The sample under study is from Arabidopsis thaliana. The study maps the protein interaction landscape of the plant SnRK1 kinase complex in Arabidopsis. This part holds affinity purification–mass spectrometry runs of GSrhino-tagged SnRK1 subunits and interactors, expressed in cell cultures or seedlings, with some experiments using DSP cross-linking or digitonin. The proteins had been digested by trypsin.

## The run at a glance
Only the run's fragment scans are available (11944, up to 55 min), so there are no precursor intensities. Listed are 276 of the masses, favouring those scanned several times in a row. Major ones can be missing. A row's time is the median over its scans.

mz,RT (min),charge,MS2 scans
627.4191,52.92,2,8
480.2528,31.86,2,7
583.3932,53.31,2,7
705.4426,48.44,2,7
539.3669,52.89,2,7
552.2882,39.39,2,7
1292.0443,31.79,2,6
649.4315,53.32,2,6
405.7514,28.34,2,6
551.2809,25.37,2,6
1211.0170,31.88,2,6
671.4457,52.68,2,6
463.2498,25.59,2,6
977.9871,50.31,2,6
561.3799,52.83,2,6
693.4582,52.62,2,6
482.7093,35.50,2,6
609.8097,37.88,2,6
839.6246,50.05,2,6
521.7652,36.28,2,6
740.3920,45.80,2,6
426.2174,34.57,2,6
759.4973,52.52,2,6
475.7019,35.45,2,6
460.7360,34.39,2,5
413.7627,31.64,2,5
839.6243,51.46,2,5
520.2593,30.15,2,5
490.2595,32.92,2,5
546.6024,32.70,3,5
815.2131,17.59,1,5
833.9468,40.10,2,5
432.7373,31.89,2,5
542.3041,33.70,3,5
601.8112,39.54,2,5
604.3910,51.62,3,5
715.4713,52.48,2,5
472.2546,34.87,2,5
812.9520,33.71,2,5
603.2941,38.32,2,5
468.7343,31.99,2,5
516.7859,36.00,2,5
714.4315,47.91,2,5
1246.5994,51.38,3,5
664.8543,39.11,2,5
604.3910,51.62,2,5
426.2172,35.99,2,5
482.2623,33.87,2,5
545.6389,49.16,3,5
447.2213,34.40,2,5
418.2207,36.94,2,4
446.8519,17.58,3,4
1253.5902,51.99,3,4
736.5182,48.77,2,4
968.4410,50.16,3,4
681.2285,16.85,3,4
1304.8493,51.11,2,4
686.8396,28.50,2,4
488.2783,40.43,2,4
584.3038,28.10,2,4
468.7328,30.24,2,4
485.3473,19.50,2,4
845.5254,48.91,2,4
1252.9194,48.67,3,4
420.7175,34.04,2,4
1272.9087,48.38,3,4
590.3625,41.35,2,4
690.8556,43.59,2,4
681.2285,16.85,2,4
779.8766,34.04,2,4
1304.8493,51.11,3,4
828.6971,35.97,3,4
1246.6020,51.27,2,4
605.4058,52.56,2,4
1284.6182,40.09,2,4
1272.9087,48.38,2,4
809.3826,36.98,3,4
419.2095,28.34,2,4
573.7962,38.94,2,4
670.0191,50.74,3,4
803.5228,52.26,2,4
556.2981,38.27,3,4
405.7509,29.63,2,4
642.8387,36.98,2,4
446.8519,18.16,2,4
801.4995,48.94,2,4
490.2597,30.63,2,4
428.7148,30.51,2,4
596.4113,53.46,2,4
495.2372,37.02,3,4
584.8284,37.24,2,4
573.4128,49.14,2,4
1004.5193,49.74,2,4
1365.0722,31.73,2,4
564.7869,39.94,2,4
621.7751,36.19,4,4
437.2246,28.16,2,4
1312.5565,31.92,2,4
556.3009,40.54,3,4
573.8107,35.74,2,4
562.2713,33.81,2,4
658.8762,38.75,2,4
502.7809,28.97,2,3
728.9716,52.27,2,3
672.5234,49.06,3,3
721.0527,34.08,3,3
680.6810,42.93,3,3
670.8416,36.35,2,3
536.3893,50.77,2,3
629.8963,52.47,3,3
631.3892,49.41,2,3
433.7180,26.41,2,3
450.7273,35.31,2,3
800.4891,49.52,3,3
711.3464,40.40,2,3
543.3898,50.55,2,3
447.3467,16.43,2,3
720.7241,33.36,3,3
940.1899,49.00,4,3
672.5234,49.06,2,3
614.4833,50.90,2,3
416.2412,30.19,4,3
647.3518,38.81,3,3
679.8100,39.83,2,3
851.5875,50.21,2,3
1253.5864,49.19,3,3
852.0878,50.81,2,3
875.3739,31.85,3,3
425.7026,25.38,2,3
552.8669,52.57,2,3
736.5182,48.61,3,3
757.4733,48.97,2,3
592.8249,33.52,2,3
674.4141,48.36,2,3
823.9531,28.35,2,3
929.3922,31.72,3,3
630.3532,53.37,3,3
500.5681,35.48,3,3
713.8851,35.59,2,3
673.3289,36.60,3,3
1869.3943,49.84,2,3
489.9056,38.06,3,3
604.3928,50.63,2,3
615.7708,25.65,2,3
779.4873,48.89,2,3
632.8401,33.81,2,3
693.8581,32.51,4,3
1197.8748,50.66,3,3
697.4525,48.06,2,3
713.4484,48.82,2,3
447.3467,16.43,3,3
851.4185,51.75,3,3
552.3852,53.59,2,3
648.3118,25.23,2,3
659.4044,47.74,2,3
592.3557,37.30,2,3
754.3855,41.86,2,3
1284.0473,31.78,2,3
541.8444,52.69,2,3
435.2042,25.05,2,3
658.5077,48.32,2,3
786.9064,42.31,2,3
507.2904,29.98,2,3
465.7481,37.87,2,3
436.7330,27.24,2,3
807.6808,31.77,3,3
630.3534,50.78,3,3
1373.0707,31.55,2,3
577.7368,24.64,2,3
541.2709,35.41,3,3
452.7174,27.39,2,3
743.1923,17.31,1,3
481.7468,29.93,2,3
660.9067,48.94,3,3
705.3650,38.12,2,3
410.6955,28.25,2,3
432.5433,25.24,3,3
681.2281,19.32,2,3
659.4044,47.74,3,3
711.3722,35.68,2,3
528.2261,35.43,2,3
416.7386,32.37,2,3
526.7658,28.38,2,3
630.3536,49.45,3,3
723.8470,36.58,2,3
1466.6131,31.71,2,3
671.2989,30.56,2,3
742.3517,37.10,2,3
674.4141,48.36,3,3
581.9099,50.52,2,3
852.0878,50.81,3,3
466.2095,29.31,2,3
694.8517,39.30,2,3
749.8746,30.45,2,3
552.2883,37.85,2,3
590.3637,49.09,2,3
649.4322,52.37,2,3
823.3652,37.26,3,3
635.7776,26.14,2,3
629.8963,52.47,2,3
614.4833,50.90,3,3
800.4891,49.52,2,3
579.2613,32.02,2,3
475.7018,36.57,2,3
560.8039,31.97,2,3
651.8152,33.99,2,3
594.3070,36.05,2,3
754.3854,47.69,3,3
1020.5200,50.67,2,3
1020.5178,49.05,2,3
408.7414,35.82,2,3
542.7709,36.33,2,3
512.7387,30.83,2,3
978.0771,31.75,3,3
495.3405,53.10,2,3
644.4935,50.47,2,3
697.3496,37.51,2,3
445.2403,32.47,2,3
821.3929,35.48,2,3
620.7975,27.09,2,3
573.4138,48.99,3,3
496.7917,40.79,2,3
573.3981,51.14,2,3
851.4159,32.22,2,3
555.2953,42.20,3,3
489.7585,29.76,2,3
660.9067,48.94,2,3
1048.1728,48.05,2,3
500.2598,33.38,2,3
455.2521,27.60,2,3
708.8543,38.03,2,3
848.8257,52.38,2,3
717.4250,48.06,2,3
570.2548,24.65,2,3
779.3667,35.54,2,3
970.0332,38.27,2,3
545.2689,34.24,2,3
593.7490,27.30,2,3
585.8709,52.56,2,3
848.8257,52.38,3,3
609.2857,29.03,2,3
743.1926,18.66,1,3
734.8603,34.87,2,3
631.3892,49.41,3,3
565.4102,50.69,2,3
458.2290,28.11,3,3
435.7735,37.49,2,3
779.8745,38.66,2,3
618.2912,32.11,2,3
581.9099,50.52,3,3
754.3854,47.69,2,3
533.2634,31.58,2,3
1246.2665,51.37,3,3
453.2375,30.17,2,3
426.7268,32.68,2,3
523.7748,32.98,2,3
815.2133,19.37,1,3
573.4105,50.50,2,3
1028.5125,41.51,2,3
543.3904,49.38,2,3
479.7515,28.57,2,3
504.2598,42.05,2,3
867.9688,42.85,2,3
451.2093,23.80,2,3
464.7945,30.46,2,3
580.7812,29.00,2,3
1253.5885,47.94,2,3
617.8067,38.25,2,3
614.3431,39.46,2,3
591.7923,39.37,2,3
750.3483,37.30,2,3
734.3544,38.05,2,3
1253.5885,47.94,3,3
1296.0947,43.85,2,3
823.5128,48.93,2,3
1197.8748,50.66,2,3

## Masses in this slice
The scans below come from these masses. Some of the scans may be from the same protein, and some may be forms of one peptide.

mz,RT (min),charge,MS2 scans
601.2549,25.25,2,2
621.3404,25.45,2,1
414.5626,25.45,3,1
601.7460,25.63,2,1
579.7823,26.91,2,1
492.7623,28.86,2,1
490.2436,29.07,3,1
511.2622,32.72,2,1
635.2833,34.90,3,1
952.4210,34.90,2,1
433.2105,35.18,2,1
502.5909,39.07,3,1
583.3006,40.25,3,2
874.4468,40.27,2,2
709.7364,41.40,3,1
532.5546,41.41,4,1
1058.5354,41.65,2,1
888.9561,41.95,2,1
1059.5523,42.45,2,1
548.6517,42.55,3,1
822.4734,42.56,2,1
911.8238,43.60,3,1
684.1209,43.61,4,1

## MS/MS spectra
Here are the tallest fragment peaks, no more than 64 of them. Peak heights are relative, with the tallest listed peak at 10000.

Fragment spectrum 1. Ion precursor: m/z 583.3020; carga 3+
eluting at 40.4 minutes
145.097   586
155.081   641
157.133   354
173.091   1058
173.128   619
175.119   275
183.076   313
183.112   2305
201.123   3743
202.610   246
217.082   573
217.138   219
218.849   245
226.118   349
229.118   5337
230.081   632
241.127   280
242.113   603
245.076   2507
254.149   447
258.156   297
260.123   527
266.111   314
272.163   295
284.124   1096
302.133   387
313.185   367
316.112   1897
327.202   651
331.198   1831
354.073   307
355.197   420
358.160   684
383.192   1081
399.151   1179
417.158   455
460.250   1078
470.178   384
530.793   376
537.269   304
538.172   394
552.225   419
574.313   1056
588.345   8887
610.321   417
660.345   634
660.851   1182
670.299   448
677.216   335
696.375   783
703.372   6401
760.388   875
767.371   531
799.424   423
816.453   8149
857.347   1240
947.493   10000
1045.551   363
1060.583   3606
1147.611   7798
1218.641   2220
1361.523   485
Possible identities:
1. LDEATASLMLDTRPSK [confident, 99%]
Source protein: Cleavage and polyadenylation specificity factor subunit 2 (CPSF100, Q9LKF9)
Explained peaks: 947.493 [y8] | 588.345 [y5] | 816.453 [y7] | 1147.611 [y10] | 703.372 [y6] | 229.118 [b2] | 201.123 [a2] | 1060.583 [y9] | 245.076 [int. DE] | 1218.641 [y11] | 316.112 [int. DEA] | 331.198 [y3] | 284.124 [int. EAT-18] | 173.091 [int. AT] | 574.313 [y10^2] | 760.388 [y14^2] | 358.160 [b3] | 155.081 [int. AT-18] | 660.345 [y12^2] | 242.113 [int. TAS-18] | 145.097 [int. AT-28] | 217.082 [int. DT] | 260.123 [int. TAS] | 417.158 [int. DEAT] | 670.299 [b7-18] | 799.424 [y7-17] | 302.133 [int. EAT] | 530.793 [y9^2] | 313.185 [y3-18] | 258.156 [int. TR]

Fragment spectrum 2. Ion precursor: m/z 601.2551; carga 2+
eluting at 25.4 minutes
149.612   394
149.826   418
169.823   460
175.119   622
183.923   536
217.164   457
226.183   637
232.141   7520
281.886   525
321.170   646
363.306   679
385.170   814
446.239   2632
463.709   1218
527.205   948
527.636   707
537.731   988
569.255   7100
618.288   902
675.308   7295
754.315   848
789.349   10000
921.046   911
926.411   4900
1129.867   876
Possible identities:
1. GAM(ox)HNGGDVDGR [confident, 99%]
Source protein: Cleavage and polyadenylation specificity factor subunit 2 (CPSF100, Q9LKF9)
Explained peaks: 789.349 [y8] | 232.141 [y2] | 675.308 [y7] | 569.255 [p-64^2] | 926.411 [y9] | 446.239 [y4] | 463.709 [y9^2] | 527.205 [b5] | 618.288 [y6] | 175.119 [y1]

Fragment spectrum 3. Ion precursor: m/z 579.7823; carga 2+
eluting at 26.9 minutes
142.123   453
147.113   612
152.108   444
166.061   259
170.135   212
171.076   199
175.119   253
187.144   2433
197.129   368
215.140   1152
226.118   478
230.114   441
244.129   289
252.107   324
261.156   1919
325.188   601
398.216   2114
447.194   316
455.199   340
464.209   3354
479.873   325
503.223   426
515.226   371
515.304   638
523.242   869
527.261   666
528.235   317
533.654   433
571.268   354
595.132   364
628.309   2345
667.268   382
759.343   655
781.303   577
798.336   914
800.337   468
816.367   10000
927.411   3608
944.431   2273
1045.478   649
Possible identities:
1. LTQGMTEHNK [confident, 99%]
Source protein: hypothetical protein (AT9943_LOCUS8433, A0A7G2EF98)
Explained peaks: 816.367 [y7] | 927.411 [y8-17] | 464.209 [y8-17^2] | 187.144 [a2] | 628.309 [y5] | 944.431 [y8] | 398.216 [y3] | 261.156 [y2] | 215.140 [b2] | 523.242 [y9^2] | 527.261 [y4] | 759.343 [y6] | 1045.478 [y9] | 147.113 [y1] | 325.188 [b3-18] | 230.114 [int. TQ] | 197.129 [b2-18] | 571.268 [p-17^2] | 244.129 [y2-17]

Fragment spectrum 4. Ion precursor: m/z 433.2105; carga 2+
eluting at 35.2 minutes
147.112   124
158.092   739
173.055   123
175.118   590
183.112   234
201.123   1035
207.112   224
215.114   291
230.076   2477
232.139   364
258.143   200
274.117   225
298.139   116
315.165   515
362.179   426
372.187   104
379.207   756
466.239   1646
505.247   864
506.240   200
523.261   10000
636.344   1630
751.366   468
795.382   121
Possible identities:
1. GGDLGSFGR [confident, 99%]
Source protein: Peptidyl-prolyl cis-trans isomerase Pin1 (PIN1, Q9SL42)
Explained peaks: 523.261 [y5] | 230.076 [b3] | 466.239 [y4] | 636.344 [y6] | 505.247 [y5-18] | 379.207 [y3] | 158.092 [y1-17] | 175.118 [y1] | 751.366 [y7] | 362.179 [y3-17] | 232.139 [y2] | 215.114 [y2-17] | 258.143 [int. LGS] | 173.055 [int. GD]

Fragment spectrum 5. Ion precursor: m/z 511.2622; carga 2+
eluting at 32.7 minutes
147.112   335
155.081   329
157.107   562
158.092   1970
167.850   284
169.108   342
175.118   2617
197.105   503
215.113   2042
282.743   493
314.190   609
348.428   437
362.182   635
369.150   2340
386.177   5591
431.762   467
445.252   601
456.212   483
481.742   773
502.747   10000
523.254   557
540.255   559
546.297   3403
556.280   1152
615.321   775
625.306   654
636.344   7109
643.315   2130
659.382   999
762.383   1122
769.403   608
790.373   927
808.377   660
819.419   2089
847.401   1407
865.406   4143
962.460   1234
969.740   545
Relative to scan 4, this peptide measures about 156.10 Da heavier. The peaks in common include scan 4's y1, y5 and y6. Shifted by that mass: that scan's b3 to 386.177 (b4 here).
Possible identities:
1. RGGDLGSFGR [confident, 99%]
Source protein: Peptidyl-prolyl cis-trans isomerase Pin1 (PIN1, Q9SL42)
Explained peaks: 502.747 [p-17^2] | 636.344 [y6] | 386.177 [b4] | 865.406 [y9] | 175.118 [y1] | 369.150 [b4-17] | 643.315 [b7] | 215.113 [y2-17] | 158.092 [y1-17] | 847.401 [b9] | 556.280 [b6] | 762.383 [a8] | 790.373 [b8] | 615.321 [a7] | 625.306 [b7-18] | 362.182 [y3-17] | 157.107 [y1-18] | 523.254 [y5] | 197.105 [b2-17]

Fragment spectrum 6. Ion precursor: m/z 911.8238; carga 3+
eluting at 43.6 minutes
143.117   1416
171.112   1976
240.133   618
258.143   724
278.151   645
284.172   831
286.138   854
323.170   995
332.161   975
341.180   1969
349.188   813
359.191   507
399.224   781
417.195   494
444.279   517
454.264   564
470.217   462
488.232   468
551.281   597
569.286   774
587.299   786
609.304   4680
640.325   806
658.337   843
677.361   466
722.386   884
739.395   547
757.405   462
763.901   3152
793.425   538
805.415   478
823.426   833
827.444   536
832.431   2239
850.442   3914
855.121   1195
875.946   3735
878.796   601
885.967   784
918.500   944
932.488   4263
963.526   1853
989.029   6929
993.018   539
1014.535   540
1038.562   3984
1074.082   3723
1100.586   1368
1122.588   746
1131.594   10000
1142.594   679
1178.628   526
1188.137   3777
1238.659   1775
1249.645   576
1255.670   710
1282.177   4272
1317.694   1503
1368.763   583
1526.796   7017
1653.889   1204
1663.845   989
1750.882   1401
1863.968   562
Possible identities:
1. VASTIDAVLLSHPDTLHIGALPYAMK [confident, 99%]
Source protein: Cleavage and polyadenylation specificity factor subunit 2 (CPSF100, Q9LKF9)
Explained peaks: 1131.594 [y21^2] | 1526.796 [y14] | 989.029 [y18^2] | 609.304 [y5] | 1282.177 [y24^2] | 932.488 [y17^2] | 1038.562 [y19^2] | 850.442 [y8] | 1188.137 [y22^2] | 875.946 [y16^2] | 1074.082 [y20^2] | 763.901 [y14^2] | 832.431 [y15^2] | 171.112 [b2] | 341.180 [b4-18] | 963.526 [y9] | 1238.659 [y23^2] | 1317.694 [y25^2] | 143.117 [a2] | 1750.882 [y16] | 1100.586 [y10] | 855.121 [y24^3] | 1663.845 [y15] | 332.161 [y3-17] | 722.386 [y6] | 286.138 [int. DAV] | 658.337 [b7] | 823.426 [y15-18^2] | 349.188 [y3] | 640.325 [b7-18] | 587.299 [b6] | 885.967 [b17^2] | 399.224 [int. IDAV] | 569.286 [b6-18] | 1122.588 [y21-18^2] | 258.143 [b3] | 278.151 [y2] | 240.133 [b3-18] | 878.796 [y25^3] | 454.264 [b5-18] | 1863.968 [y17] | 739.395 [b8-18] | 793.425 [y7] | 359.191 [b4] | 417.195 [int. STID] | 677.361 [int. PDTLHI] | 757.405 [b8]

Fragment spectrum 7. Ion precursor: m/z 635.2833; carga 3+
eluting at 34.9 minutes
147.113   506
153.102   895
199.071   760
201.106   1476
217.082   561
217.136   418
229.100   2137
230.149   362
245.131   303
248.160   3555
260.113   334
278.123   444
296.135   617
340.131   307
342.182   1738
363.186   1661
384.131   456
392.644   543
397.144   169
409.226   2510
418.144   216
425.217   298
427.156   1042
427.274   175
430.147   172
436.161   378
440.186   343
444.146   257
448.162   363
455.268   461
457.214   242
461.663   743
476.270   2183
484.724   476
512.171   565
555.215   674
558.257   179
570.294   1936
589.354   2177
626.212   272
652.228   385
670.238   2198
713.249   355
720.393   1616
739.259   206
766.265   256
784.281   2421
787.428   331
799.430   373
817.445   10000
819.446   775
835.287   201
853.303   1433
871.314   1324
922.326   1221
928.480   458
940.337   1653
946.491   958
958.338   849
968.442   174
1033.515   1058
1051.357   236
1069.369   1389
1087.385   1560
Possible identities:
1. ASHGSDDNSSEPMIIDTK [confident, 99%]
Source protein: Cleavage and polyadenylation specificity factor subunit 2 (CPSF100, Q9LKF9)
Explained peaks: 817.445 [y7] | 248.160 [y2] | 409.226 [y7^2] | 784.281 [b8] | 670.238 [b7] | 476.270 [y4] | 589.354 [y5] | 229.100 [int. PM] | 570.294 [int. PMIID] | 342.182 [int. PMI] | 363.186 [y3] | 940.337 [b10-18] | 720.393 [y6] | 1087.385 [b11] | 201.106 [int. PM-28] | 853.303 [b9-18] | 1069.369 [b11-18] | 871.314 [b9] | 1033.515 [y9] | 427.156 [b9-18^2] | 946.491 [y8] | 958.338 [b10] | 199.071 [int. SE-18] | 555.215 [b6] | 296.135 [b3] | 217.082 [int. SE] | 392.644 [b8^2] | 147.113 [y1] | 455.268 [int. PMII] | 928.480 [y8-18] | 384.131 [b8-17^2] | 278.123 [b3-18] | 217.136 [int. MI-28] | 652.228 [b7-18] | 436.161 [b9^2] | 799.430 [y7-18] | 230.149 [y2-18] | 440.186 [b5] | 245.131 [int. MI] | 766.265 [b8-18] | 397.144 [int. HGSD]

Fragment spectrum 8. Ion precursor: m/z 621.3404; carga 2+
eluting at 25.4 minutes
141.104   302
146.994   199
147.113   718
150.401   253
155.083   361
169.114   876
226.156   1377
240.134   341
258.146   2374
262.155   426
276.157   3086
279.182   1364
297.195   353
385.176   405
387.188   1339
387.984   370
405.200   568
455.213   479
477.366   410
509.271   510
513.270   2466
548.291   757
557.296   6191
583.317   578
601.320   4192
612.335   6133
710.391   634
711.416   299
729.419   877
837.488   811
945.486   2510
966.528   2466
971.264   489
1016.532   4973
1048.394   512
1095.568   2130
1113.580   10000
Possible identities:
1. KPASEKPVEEK [confident, 99%]
Source protein: Histone H2B.11 (At5g59910, P40283)
Explained peaks: 1113.580 [y10] | 557.296 [y10^2] | 612.335 [p-18^2] | 1016.532 [y9] | 601.320 [y5] | 276.157 [y2] | 945.486 [y8] | 513.270 [b5] | 966.528 [b9] | 258.146 [y2-18] | 1095.568 [b10] | 226.156 [b2] | 279.182 [b3-18] | 387.188 [y3-18] | 729.419 [y6] | 837.488 [b8] | 548.291 [b10^2] | 147.113 [y1] | 583.317 [y5-18] | 405.200 [y3] | 455.213 [int. PVEE] | 385.176 [int. PASE] | 297.195 [b3]

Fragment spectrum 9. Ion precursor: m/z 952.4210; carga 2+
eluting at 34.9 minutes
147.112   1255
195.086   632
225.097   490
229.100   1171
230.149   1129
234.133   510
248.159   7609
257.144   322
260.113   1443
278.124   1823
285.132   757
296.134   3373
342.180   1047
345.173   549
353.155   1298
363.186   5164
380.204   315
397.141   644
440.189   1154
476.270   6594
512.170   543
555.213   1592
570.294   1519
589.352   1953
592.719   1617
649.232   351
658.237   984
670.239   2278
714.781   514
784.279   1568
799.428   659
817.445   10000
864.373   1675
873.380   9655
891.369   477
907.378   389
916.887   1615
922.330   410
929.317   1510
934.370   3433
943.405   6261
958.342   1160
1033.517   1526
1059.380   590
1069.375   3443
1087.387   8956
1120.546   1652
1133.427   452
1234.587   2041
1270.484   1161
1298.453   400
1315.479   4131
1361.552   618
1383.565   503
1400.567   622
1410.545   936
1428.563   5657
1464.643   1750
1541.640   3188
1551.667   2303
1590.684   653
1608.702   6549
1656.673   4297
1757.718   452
The same neutral mass as scan 7, at another charge and at about the same time. The peaks in common include that scan's b11, y1, y2, y3, y4, y5, y7 and y9.
Possible identities:
1. ASHGSDDNSSEPMIIDTK [confident, 99%]
Source protein: Cleavage and polyadenylation specificity factor subunit 2 (CPSF100, Q9LKF9)
Explained peaks: 817.445 [y7] | 873.380 [y16^2] | 1087.387 [b11] | 248.159 [y2] | 476.270 [y4] | 1608.702 [y15] | 943.405 [p-18^2] | 1428.563 [b14] | 363.186 [y3] | 1656.673 [b16] | 1315.479 [b13] | 1069.375 [b11-18] | 296.134 [b3] | 1541.640 [b15] | 1551.667 [y14] | 670.239 [b7] | 1234.587 [y11] | 589.352 [y5] | 278.124 [b3-18] | 1464.643 [y13] | 864.373 [y16-18^2] | 1120.546 [y10] | 592.719 [b12^2] | 916.887 [y17^2] | 555.213 [b6] | 784.279 [b8] | 1033.517 [y9] | 570.294 [int. PMIID] | 353.155 [b4] | 147.112 [y1] | 229.100 [int. PM] | 958.342 [b10] | 440.189 [b5] | 230.149 [y2-18] | 342.180 [int. PMI] | 658.237 [b13^2] | 1410.545 [b14-18] | 799.428 [y7-18] | 1590.684 [y15-18] | 397.141 [int. HGSD] | 195.086 [int. HG] | 1400.567 [a14] | 345.173 [y3-18] | 714.781 [b14^2] | 225.097 [int. SH] | 1757.718 [b17] | 1298.453 [b13-17] | 649.232 [b13-18^2]

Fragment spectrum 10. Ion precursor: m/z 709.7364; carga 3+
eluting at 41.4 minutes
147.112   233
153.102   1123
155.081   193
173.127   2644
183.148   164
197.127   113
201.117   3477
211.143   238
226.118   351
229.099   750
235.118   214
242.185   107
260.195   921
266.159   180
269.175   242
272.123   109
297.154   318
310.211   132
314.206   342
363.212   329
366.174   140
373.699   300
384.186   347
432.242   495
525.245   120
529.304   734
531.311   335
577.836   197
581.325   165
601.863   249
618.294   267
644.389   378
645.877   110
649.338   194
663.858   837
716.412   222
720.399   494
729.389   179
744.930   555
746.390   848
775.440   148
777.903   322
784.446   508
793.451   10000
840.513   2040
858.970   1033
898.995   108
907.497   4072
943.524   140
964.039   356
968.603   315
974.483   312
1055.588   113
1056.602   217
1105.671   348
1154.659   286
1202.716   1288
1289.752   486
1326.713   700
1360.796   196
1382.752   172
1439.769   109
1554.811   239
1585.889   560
Possible identities:
1. SLLPMPGAASPHKPVLVGDLK [confident, 99%]
Source protein: Cleavage and polyadenylation specificity factor subunit 2 (CPSF100, Q9LKF9)
Explained peaks: 793.451 [y16^2] | 907.497 [y18^2] | 173.127 [a2] | 840.513 [y8] | 1202.716 [y11] | 858.970 [y17^2] | 260.195 [y2] | 229.099 [int. PM] | 1585.889 [y16] | 744.930 [y15^2] | 784.446 [y16-18^2] | 432.242 [y4] | 1289.752 [y12] | 644.389 [y6] | 964.039 [y19^2] | 226.118 [int. PGA] | 1105.671 [y10] | 384.186 [int. PGAAS] | 314.206 [b3] | 531.311 [y5] | 363.212 [int. PHK] | 297.154 [int. PGAA] | 968.603 [y9] | 601.863 [y11^2] | 211.143 [int. LP] | 147.112 [y1] | 716.412 [y14^2] | 235.118 [int. PH] | 1360.796 [y13] | 155.081 [int. PG] | 266.159 [y5^2] | 581.325 [int. PVLVGD] | 183.148 [int. LP-28] | 310.211 [int. PVL] | 525.245 [int. PMPGAA] | 197.127 [int. PV] | 272.123 [int. VGD] | 242.185 [y2-18]

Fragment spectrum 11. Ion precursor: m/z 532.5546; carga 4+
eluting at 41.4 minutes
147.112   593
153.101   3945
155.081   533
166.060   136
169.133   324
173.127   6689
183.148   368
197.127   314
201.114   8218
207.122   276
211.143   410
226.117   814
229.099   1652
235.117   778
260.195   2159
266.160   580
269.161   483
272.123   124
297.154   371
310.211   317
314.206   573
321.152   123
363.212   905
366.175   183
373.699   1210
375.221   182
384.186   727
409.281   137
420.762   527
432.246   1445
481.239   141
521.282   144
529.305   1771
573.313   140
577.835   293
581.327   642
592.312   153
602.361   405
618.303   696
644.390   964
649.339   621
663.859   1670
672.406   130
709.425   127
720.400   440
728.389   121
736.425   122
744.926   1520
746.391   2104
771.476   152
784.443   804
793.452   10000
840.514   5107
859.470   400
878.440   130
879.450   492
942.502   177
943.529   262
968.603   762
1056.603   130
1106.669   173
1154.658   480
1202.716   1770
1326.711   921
The same neutral mass as scan 10, at another charge and at about the same time. Shared peaks include that scan's y4, y5^2, y6, y8, y9, y11, y15^2 and y16^2.
Possible identities:
1. SLLPMPGAASPHKPVLVGDLK [confident, 99%]
Source protein: Cleavage and polyadenylation specificity factor subunit 2 (CPSF100, Q9LKF9)
Explained peaks: 793.452 [y16^2] | 173.127 [a2] | 840.514 [y8] | 260.195 [y2] | 529.305 [y16^3] | 1202.716 [y11] | 229.099 [int. PM] | 744.926 [y15^2] | 432.246 [y4] | 644.390 [y6] | 363.212 [int. PHK] | 226.117 [int. PGA] | 784.443 [y16-18^2] | 235.117 [int. PH] | 968.603 [y9] | 384.186 [int. PGAAS] | 581.327 [int. PVLVGD] | 147.112 [y1] | 266.160 [y5^2] | 314.206 [b3] | 155.081 [int. PG] | 420.762 [y8^2] | 211.143 [int. LP] | 297.154 [int. PGAA] | 183.148 [int. LP-28] | 169.133 [int. PV-28] | 310.211 [int. PVL] | 197.127 [int. PV] | 207.122 [int. PH-28] | 375.221 [y3] | 481.239 [int. PGAASP] | 409.281 [int. PVLV] | 272.123 [int. VGD]

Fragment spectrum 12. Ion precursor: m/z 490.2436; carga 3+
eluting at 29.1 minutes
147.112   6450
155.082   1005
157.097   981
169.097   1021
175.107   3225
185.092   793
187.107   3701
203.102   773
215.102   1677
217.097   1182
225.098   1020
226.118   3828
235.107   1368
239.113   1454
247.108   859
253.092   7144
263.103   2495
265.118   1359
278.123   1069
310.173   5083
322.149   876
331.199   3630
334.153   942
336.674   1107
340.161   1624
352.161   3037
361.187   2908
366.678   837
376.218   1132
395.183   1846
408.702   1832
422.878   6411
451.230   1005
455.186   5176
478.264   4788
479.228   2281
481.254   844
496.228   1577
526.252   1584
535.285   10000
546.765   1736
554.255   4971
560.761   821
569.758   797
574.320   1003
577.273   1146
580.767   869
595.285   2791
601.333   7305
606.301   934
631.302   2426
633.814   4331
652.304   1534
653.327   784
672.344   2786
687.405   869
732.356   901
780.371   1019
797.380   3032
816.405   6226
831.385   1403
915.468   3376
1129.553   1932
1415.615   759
Possible identities:
1. TTHDVVGSHGPAYK [confident, 99%]
Source protein: a variant or close relative of Cleavage and polyadenylation specificity factor subunit 2 (CPSF100, Q9LKF9)
Explained peaks: 535.285 [y5] | 253.092 [int. HD] | 147.112 [y1] | 422.878 [y12^3] | 816.405 [y8] | 455.186 [b4] | 310.173 [y2] | 554.255 [b5] | 478.264 [y4] | 633.814 [y12^2] | 226.118 [int. GPA] | 187.107 [int. DV-28] | 915.468 [y9] | 175.107 [a2] | 352.161 [int. HDV] | 797.380 [b8] | 672.344 [y6] | 1129.553 [y11] | 408.702 [y8^2] | 215.102 [int. DV] | 340.161 [b3] | 496.228 [b10^2] | 239.113 [int. TH] | 235.107 [int. AY] | 336.674 [y6^2] | 169.097 [int. PA] | 225.098 [int. SH] | 155.082 [int. GP] | 451.230 [int. HDVV] | 157.097 [int. VG] | 322.149 [b3-18] | 185.092 [b2-18] | 653.327 [b6] | 203.102 [b2]

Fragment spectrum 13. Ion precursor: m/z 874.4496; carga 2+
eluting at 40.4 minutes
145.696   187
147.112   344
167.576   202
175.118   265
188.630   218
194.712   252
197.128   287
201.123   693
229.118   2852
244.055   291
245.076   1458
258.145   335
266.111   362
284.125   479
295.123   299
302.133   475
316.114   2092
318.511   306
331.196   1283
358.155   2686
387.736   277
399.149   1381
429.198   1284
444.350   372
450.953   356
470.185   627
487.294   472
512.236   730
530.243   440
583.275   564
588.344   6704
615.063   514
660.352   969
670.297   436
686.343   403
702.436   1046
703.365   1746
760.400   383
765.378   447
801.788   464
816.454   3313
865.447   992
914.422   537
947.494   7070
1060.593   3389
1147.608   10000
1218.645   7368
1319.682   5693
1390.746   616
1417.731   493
Same neutral mass as scan 1, in a different charge state and at about the same time. Recurring here: that scan's y3, y5, y6, y7, y8, y10, y11 and y12^2.
Possible identities:
1. LDEATASLMLDTRPSK [confident, 99%]
Source protein: Cleavage and polyadenylation specificity factor subunit 2 (CPSF100, Q9LKF9)
Explained peaks: 1147.608 [y10] | 1218.645 [y11] | 947.494 [y8] | 588.344 [y5] | 1319.682 [y12] | 816.454 [y7] | 229.118 [b2] | 358.155 [b3] | 316.114 [int. DEA] | 703.365 [y6] | 245.076 [int. DE] | 429.198 [b4] | 331.196 [y3] | 865.447 [p-18^2] | 660.352 [y12^2] | 512.236 [b5-18] | 201.123 [a2] | 1390.746 [y13] | 583.275 [b6-18] | 914.422 [b9-18] | 284.125 [int. EAT-18] | 302.133 [int. EAT] | 487.294 [y4] | 530.243 [b5] | 670.297 [b7-18] | 686.343 [y6-17] | 147.112 [y1]

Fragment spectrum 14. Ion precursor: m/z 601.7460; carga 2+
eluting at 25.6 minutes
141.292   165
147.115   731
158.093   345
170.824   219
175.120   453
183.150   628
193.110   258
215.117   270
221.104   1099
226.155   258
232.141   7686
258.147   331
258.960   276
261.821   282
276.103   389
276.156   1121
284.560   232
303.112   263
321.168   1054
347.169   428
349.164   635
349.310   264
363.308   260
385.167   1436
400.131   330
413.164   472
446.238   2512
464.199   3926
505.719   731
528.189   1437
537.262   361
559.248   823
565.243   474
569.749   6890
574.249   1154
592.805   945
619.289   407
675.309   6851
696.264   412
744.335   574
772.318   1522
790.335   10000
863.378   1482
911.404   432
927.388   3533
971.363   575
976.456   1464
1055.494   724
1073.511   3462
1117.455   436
Relative to scan 2, the neutral mass is about 0.98 Da heavier. The peaks in common include scan 2's y1, y2, y4 and y7. Moved by the same mass, divided by the ion's charge: scan 2's b5 to 528.189, y8 to 790.335, y9 to 927.388, y9^2 to 464.199.
Possible identities:
1. GAM(ox)HN(deam)GGDVDGR [confident, 99%]
Source protein: Cleavage and polyadenylation specificity factor subunit 2 (CPSF100, Q9LKF9)
Explained peaks: 790.335 [y8] | 232.141 [y2] | 569.749 [p-64^2] | 675.309 [y7] | 464.199 [y9^2] | 927.388 [y9] | 446.238 [y4] | 528.189 [b5] | 385.167 [a4] | 349.164 [b4-64] | 971.363 [b10] | 413.164 [b4] | 175.120 [y1] | 347.169 [y3] | 276.103 [b3] | 158.093 [y1-17] | 400.131 [int. M(ox)HN(deam)] | 215.117 [y2-17]

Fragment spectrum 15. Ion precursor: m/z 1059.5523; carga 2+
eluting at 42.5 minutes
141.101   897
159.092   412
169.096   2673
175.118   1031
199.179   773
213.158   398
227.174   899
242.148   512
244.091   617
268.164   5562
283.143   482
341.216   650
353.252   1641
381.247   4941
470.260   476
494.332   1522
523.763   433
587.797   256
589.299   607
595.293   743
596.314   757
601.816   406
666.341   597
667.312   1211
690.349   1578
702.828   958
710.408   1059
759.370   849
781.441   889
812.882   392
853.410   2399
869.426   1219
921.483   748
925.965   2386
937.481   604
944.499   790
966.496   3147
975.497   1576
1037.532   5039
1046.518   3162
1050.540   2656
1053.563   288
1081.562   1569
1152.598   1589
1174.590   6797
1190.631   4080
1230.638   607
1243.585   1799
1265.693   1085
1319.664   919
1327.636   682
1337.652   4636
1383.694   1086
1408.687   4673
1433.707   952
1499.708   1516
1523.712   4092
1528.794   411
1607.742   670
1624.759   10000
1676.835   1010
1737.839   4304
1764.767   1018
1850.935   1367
Possible identities:
1. PAVLITDAYHALYTNQTAR [confident, 99%]
Source protein: Cleavage and polyadenylation specificity factor subunit 2 (CPSF100, Q9LKF9)
Explained peaks: 1624.759 [y14] | 1174.590 [y10] | 268.164 [b3] | 1037.532 [y9] | 381.247 [b4] | 1408.687 [y12] | 1337.652 [y11] | 1737.839 [y15] | 1523.712 [y13] | 966.496 [y8] | 169.096 [b2] | 1050.540 [p-18^2] | 853.410 [y7] | 925.965 [y16^2] | 353.252 [a4] | 1152.598 [b11] | 690.349 [y6] | 975.497 [y17^2] | 1081.562 [b10] | 494.332 [b5] | 1850.935 [y16] | 869.426 [y15^2] | 710.408 [b7] | 175.118 [y1] | 227.174 [int. LI] | 141.101 [a2] | 781.441 [b8] | 944.499 [b9] | 199.179 [int. LI-28] | 1607.742 [y14-17] | 589.299 [y5] | 213.158 [int. VL] | 812.882 [y14^2] | 1053.563 [a10] | 587.797 [y10^2]

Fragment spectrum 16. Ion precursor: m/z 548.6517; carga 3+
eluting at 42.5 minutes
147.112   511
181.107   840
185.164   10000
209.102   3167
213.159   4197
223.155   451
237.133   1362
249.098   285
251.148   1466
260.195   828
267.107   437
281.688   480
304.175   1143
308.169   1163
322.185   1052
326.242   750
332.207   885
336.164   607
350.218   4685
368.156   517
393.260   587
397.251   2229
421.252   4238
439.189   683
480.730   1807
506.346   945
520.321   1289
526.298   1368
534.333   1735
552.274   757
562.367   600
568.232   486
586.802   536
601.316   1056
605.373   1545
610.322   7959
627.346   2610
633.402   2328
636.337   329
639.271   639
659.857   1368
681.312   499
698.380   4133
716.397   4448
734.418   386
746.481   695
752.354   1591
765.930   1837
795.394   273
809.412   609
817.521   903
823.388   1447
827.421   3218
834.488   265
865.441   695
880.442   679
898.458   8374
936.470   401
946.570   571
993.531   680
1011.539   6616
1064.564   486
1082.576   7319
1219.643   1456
Possible identities:
1. LVLVHAIAEATEHLK [confident, 99%]
Source protein: Cleavage and polyadenylation specificity factor subunit 2 (CPSF100, Q9LKF9)
Explained peaks: 185.164 [a2] | 898.458 [y8] | 610.322 [y11^2] | 1082.576 [y10] | 1011.539 [y9] | 350.218 [int. LVH] | 716.397 [y13^2] | 421.252 [int. LVHA] | 213.159 [b2] | 698.380 [y6] | 827.421 [y7] | 209.102 [int. HA] | 627.346 [y5] | 633.402 [b6] | 397.251 [y3] | 765.930 [y14^2] | 251.148 [int. HL] | 1219.643 [y11] | 526.298 [y4] | 659.857 [y12^2] | 237.133 [int. VH] | 308.169 [int. VHA] | 601.316 [y11-18^2] | 322.185 [int. HAI] | 817.521 [b8] | 181.107 [int. HA-28] | 260.195 [y2] | 326.242 [b3] | 746.481 [b7] | 439.189 [int. ATEH] | 993.531 [y9-18] | 880.442 [y8-18] | 809.412 [y7-18] | 562.367 [b5] | 946.570 [b9] | 368.156 [int. TEH] | 147.112 [y1] | 1064.564 [y10-18] | 281.688 [b5^2] | 223.155 [int. HL-28] | 267.107 [int. EH] | 249.098 [int. EH-18]

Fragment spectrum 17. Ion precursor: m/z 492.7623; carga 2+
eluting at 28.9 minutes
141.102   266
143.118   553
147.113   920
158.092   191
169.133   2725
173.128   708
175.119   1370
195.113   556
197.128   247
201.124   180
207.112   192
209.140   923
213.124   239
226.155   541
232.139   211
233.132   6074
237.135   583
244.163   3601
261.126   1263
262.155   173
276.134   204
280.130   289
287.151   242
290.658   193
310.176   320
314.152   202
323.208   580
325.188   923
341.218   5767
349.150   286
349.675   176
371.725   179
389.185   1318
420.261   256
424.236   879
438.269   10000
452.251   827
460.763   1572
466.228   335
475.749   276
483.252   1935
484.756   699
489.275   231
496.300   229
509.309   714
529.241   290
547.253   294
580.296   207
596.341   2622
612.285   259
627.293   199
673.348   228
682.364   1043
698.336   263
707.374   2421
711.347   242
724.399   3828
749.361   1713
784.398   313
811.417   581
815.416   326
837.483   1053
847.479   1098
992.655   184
Possible identities:
1. M(ox)LQSAPPPK [confident, 99%]
Source protein: Cleavage and polyadenylation specificity factor subunit 2 (CPSF100, Q9LKF9)
Explained peaks: 438.269 [y4] | 233.132 [a2] | 341.218 [y3] | 724.399 [y7] | 244.163 [y2] | 596.341 [y6] | 707.374 [y7-17] | 483.252 [b5-64] | 460.763 [p-64^2] | 389.185 [b3] | 261.126 [b2] | 837.483 [y8] | 325.188 [b3-64] | 147.113 [y1] | 509.309 [y5] | 323.208 [y3-18] | 195.113 [int. PP] | 226.155 [y2-18] | 547.253 [b5] | 529.241 [b5-18] | 420.261 [y4-18] | 197.128 [b2-64]

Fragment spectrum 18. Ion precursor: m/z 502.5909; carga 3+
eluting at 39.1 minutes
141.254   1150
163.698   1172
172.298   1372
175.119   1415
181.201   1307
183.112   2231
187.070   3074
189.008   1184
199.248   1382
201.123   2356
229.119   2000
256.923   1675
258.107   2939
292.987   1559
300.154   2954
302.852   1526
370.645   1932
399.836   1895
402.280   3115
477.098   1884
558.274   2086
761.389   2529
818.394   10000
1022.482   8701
Possible identities: not identified

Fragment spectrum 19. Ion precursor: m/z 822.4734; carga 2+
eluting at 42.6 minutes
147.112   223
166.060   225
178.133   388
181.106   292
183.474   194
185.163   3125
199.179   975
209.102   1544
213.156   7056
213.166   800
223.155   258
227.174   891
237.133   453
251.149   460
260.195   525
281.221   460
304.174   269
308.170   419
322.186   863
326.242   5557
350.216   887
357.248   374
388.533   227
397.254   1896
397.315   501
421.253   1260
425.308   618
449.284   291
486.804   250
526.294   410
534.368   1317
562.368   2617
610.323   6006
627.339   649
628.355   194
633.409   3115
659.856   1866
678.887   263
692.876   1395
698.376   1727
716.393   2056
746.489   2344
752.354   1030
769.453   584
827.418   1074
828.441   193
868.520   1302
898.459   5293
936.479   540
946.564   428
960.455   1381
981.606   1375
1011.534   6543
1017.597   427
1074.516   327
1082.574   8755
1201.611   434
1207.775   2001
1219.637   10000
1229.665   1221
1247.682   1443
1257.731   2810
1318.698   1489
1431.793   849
The same neutral mass as scan 16, in a different charge state and at about the same time. Recurring here: that scan's y7, y8, y9, y10, y11, y11^2, y12^2 and y13^2.
Possible identities:
1. LVLVHAIAEATEHLK [confident, 99%]
Source protein: Cleavage and polyadenylation specificity factor subunit 2 (CPSF100, Q9LKF9)
Explained peaks: 1219.637 [y11] | 1082.574 [y10] | 213.156 [b2] | 1011.534 [y9] | 610.323 [y11^2] | 326.242 [b3] | 898.459 [y8] | 185.163 [a2] | 633.409 [b6] | 562.368 [b5] | 746.489 [b7] | 716.393 [y13^2] | 397.254 [y3] | 659.856 [y12^2] | 698.376 [y6] | 209.102 [int. HA] | 1318.698 [y12] | 1247.682 [b12] | 692.876 [b13^2] | 534.368 [a5] | 421.253 [int. LVHA] | 1229.665 [b12-18] | 827.418 [y7] | 350.216 [int. LVH] | 322.186 [int. HAI] | 1431.793 [y13] | 627.339 [y5] | 425.308 [b4] | 260.195 [y2] | 397.315 [a4] | 251.149 [int. HL] | 237.133 [int. VH] | 1201.611 [y11-18] | 946.564 [b9] | 1017.597 [b10] | 308.170 [int. VHA] | 526.294 [y4] | 181.106 [int. HA-28] | 449.284 [int. VLVH] | 223.155 [int. HL-28] | 147.112 [y1]

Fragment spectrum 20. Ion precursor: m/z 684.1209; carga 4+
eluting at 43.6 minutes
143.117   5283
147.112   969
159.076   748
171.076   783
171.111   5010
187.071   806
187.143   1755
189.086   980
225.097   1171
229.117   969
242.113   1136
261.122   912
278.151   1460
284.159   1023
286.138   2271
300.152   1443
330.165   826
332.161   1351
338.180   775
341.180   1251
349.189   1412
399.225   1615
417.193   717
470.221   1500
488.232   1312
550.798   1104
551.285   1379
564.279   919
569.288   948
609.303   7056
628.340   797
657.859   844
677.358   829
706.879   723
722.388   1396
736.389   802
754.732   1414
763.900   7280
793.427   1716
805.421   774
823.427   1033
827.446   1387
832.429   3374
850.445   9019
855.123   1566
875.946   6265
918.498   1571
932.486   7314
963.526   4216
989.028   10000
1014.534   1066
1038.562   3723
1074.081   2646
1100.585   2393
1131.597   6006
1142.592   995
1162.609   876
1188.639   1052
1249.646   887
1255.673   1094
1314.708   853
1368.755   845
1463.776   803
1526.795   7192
Same neutral mass as scan 6, at another charge and at about the same time. Shared peaks include scan 6's y15^2, y16^2, y17^2, y18^2, y19^2, y20^2, y21^2 and y24^3.
Possible identities:
1. VASTIDAVLLSHPDTLHIGALPYAMK [confident, 99%]
Source protein: Cleavage and polyadenylation specificity factor subunit 2 (CPSF100, Q9LKF9)
Explained peaks: 989.028 [y18^2] | 850.445 [y8] | 932.486 [y17^2] | 763.900 [y14^2] | 1526.795 [y14] | 609.303 [y5] | 875.946 [y16^2] | 1131.597 [y21^2] | 143.117 [a2] | 171.111 [b2] | 963.526 [y9] | 1038.562 [y19^2] | 832.429 [y15^2] | 1074.081 [y20^2] | 1100.585 [y10] | 286.138 [int. DAV] | 793.427 [y7] | 399.225 [int. IDAV] | 855.123 [y24^3] | 278.151 [y2] | 300.152 [int. IDA] | 754.732 [y21^3] | 349.189 [y3] | 722.388 [y6] | 332.161 [y3-17] | 341.180 [b4-18] | 225.097 [int. SH] | 550.798 [y10^2] | 823.427 [y15-18^2] | 189.086 [int. ST] | 229.117 [int. ID] | 147.112 [y1] | 569.288 [b6-18] | 261.122 [y2-17] | 1314.708 [y12] | 657.859 [y12^2] | 677.358 [int. PDTLHI] | 330.165 [int. TID] | 187.071 [int. DA] | 171.076 [int. ST-18] | 338.180 [int. LSH] | 159.076 [int. AS] | 417.193 [int. STID]

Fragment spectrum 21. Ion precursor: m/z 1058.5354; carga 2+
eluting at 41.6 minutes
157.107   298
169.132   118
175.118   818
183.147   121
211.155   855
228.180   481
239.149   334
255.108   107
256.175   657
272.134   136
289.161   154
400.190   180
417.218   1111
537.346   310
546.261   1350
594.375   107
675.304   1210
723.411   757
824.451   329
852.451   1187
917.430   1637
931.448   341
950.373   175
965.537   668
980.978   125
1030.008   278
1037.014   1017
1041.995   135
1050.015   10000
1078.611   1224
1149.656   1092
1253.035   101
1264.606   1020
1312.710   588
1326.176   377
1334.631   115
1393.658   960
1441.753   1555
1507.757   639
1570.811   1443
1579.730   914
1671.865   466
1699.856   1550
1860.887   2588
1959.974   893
Possible identities:
1. RVPLAGEELIAYEEEQNR [confident, 99%]
Source protein: Cleavage and polyadenylation specificity factor subunit 2 (CPSF100, Q9LKF9)
Explained peaks: 1050.015 [p-17^2] | 1860.887 [y16] | 1441.753 [b13] | 1699.856 [b15] | 1570.811 [b14] | 546.261 [y4] | 1078.611 [b10] | 675.304 [y5] | 852.451 [b8] | 417.218 [y3] | 1149.656 [b11] | 1264.606 [y10] | 1393.658 [y11] | 1579.730 [y13] | 1959.974 [y17] | 175.118 [y1] | 723.411 [b7] | 965.537 [b9] | 256.175 [b2] | 1312.710 [b12] | 228.180 [a2] | 239.149 [b2-17] | 537.346 [b5] | 157.107 [y1-18] | 400.190 [y3-17] | 950.373 [y7-17] | 289.161 [y2] | 272.134 [y2-17] | 594.375 [b6]

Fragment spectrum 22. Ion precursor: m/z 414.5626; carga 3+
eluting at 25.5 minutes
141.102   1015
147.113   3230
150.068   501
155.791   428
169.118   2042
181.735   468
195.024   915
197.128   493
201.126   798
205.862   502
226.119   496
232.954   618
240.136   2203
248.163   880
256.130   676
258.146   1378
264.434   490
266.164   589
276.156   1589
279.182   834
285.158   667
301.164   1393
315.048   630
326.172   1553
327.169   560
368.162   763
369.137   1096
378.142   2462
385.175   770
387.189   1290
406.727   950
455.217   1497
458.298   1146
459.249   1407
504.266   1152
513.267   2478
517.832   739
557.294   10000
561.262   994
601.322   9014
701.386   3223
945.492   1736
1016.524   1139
The same neutral mass as scan 8, in a different charge state and at about the same time. The peaks in common include that scan's b5, y1, y2, y5, y8, y9 and y10^2.
Possible identities:
1. KPASEKPVEEK [confident, 99%]
Source protein: Histone H2B.11 (At5g59910, P40283)
Explained peaks: 557.294 [y10^2] | 601.322 [y5] | 147.113 [y1] | 513.267 [b5] | 945.492 [y8] | 276.156 [y2] | 326.172 [int. PVE] | 455.217 [int. PVEE] | 301.164 [y5^2] | 258.146 [y2-18] | 387.189 [y3-18] | 504.266 [y4] | 1016.524 [y9] | 279.182 [b3-18] | 385.175 [int. PASE] | 256.130 [int. PAS] | 197.128 [int. PV]

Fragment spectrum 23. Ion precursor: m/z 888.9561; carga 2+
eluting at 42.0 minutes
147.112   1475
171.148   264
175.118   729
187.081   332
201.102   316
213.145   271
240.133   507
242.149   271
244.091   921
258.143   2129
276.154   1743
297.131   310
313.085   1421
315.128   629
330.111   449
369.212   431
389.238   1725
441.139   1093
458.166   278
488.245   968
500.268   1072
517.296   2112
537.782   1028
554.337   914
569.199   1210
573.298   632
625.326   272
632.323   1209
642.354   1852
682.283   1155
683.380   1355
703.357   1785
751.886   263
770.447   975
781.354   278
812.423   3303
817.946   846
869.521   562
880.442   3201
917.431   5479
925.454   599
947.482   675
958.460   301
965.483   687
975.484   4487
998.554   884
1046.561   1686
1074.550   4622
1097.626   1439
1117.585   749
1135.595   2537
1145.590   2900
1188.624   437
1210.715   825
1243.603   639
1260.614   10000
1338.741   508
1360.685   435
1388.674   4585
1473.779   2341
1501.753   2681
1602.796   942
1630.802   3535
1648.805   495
Possible identities:
1. RVQGIEEYVADQLEK [confident, 99%]
Source protein: T23E23.10 (Q9LRA0)
Explained peaks: 1260.614 [b11] | 1074.550 [b9] | 1388.674 [b12] | 975.484 [b8] | 1630.802 [b14] | 812.423 [b7] | 880.442 [p-17^2] | 1145.590 [b10] | 1501.753 [b13] | 258.143 [y2-18] | 517.296 [y4] | 703.357 [y6] | 276.154 [y2] | 389.238 [y3] | 1046.561 [a9] | 147.112 [y1] | 683.380 [b6] | 632.323 [y5] | 500.268 [y4-17] | 537.782 [b9^2] | 488.245 [b8^2] | 1602.796 [y14-18] | 244.091 [int. DQ] | 554.337 [b5] | 965.483 [y8] | 947.482 [y8-18] | 573.298 [b10^2] | 315.128 [int. ADQ] | 1360.685 [a12] | 958.460 [b8-17] | 242.149 [int. QL]

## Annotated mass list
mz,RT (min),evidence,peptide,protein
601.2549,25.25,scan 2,GAM(ox)HNGGDVDGR,CPSF100
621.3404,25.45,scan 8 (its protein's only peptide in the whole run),KPASEKPVEEK,At5g59910 (rests on one peptide)
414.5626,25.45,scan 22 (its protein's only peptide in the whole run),KPASEKPVEEK,At5g59910 (rests on one peptide)
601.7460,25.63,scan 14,GAM(ox)HN(deam)GGDVDGR,CPSF100
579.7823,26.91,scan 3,LTQGMTEHNK,hypothetical protein (A0A7G2EF98)
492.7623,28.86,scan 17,M(ox)LQSAPPPK,CPSF100
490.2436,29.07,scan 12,TTHDVVGSHGPAYK,a variant or close relative of CPSF100
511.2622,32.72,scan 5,RGGDLGSFGR,PIN1
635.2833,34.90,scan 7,ASHGSDDNSSEPMIIDTK,CPSF100
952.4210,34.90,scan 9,ASHGSDDNSSEPMIIDTK,CPSF100
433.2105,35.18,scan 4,GGDLGSFGR,PIN1
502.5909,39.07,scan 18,unknown,-
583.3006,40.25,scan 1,LDEATASLMLDTRPSK,CPSF100
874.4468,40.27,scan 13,LDEATASLMLDTRPSK,CPSF100
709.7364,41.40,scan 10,SLLPMPGAASPHKPVLVGDLK,CPSF100
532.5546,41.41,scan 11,SLLPMPGAASPHKPVLVGDLK,CPSF100
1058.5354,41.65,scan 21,RVPLAGEELIAYEEEQNR,CPSF100
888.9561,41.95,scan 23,RVQGIEEYVADQLEK,T23E23.10 (Q9LRA0)
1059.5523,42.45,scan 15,PAVLITDAYHALYTNQTAR,CPSF100
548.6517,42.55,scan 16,LVLVHAIAEATEHLK,CPSF100
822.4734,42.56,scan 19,LVLVHAIAEATEHLK,CPSF100
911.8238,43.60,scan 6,VASTIDAVLLSHPDTLHIGALPYAMK,CPSF100
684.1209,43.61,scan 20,VASTIDAVLLSHPDTLHIGALPYAMK,CPSF100

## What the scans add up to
- Scans 1, 2, 6, 7, 9, 10, 11, 12, 13, 14, 15, 16, 17, 19, 20 and 21: 10 peptides of Cleavage and polyadenylation specificity factor subunit 2 (CPSF100, Q9LKF9) or of its close relatives.
- Scans 4 and 5: 2 peptides of Peptidyl-prolyl cis-trans isomerase Pin1 (PIN1, Q9SL42). These scans cover residues 74-83 of its 119 residues.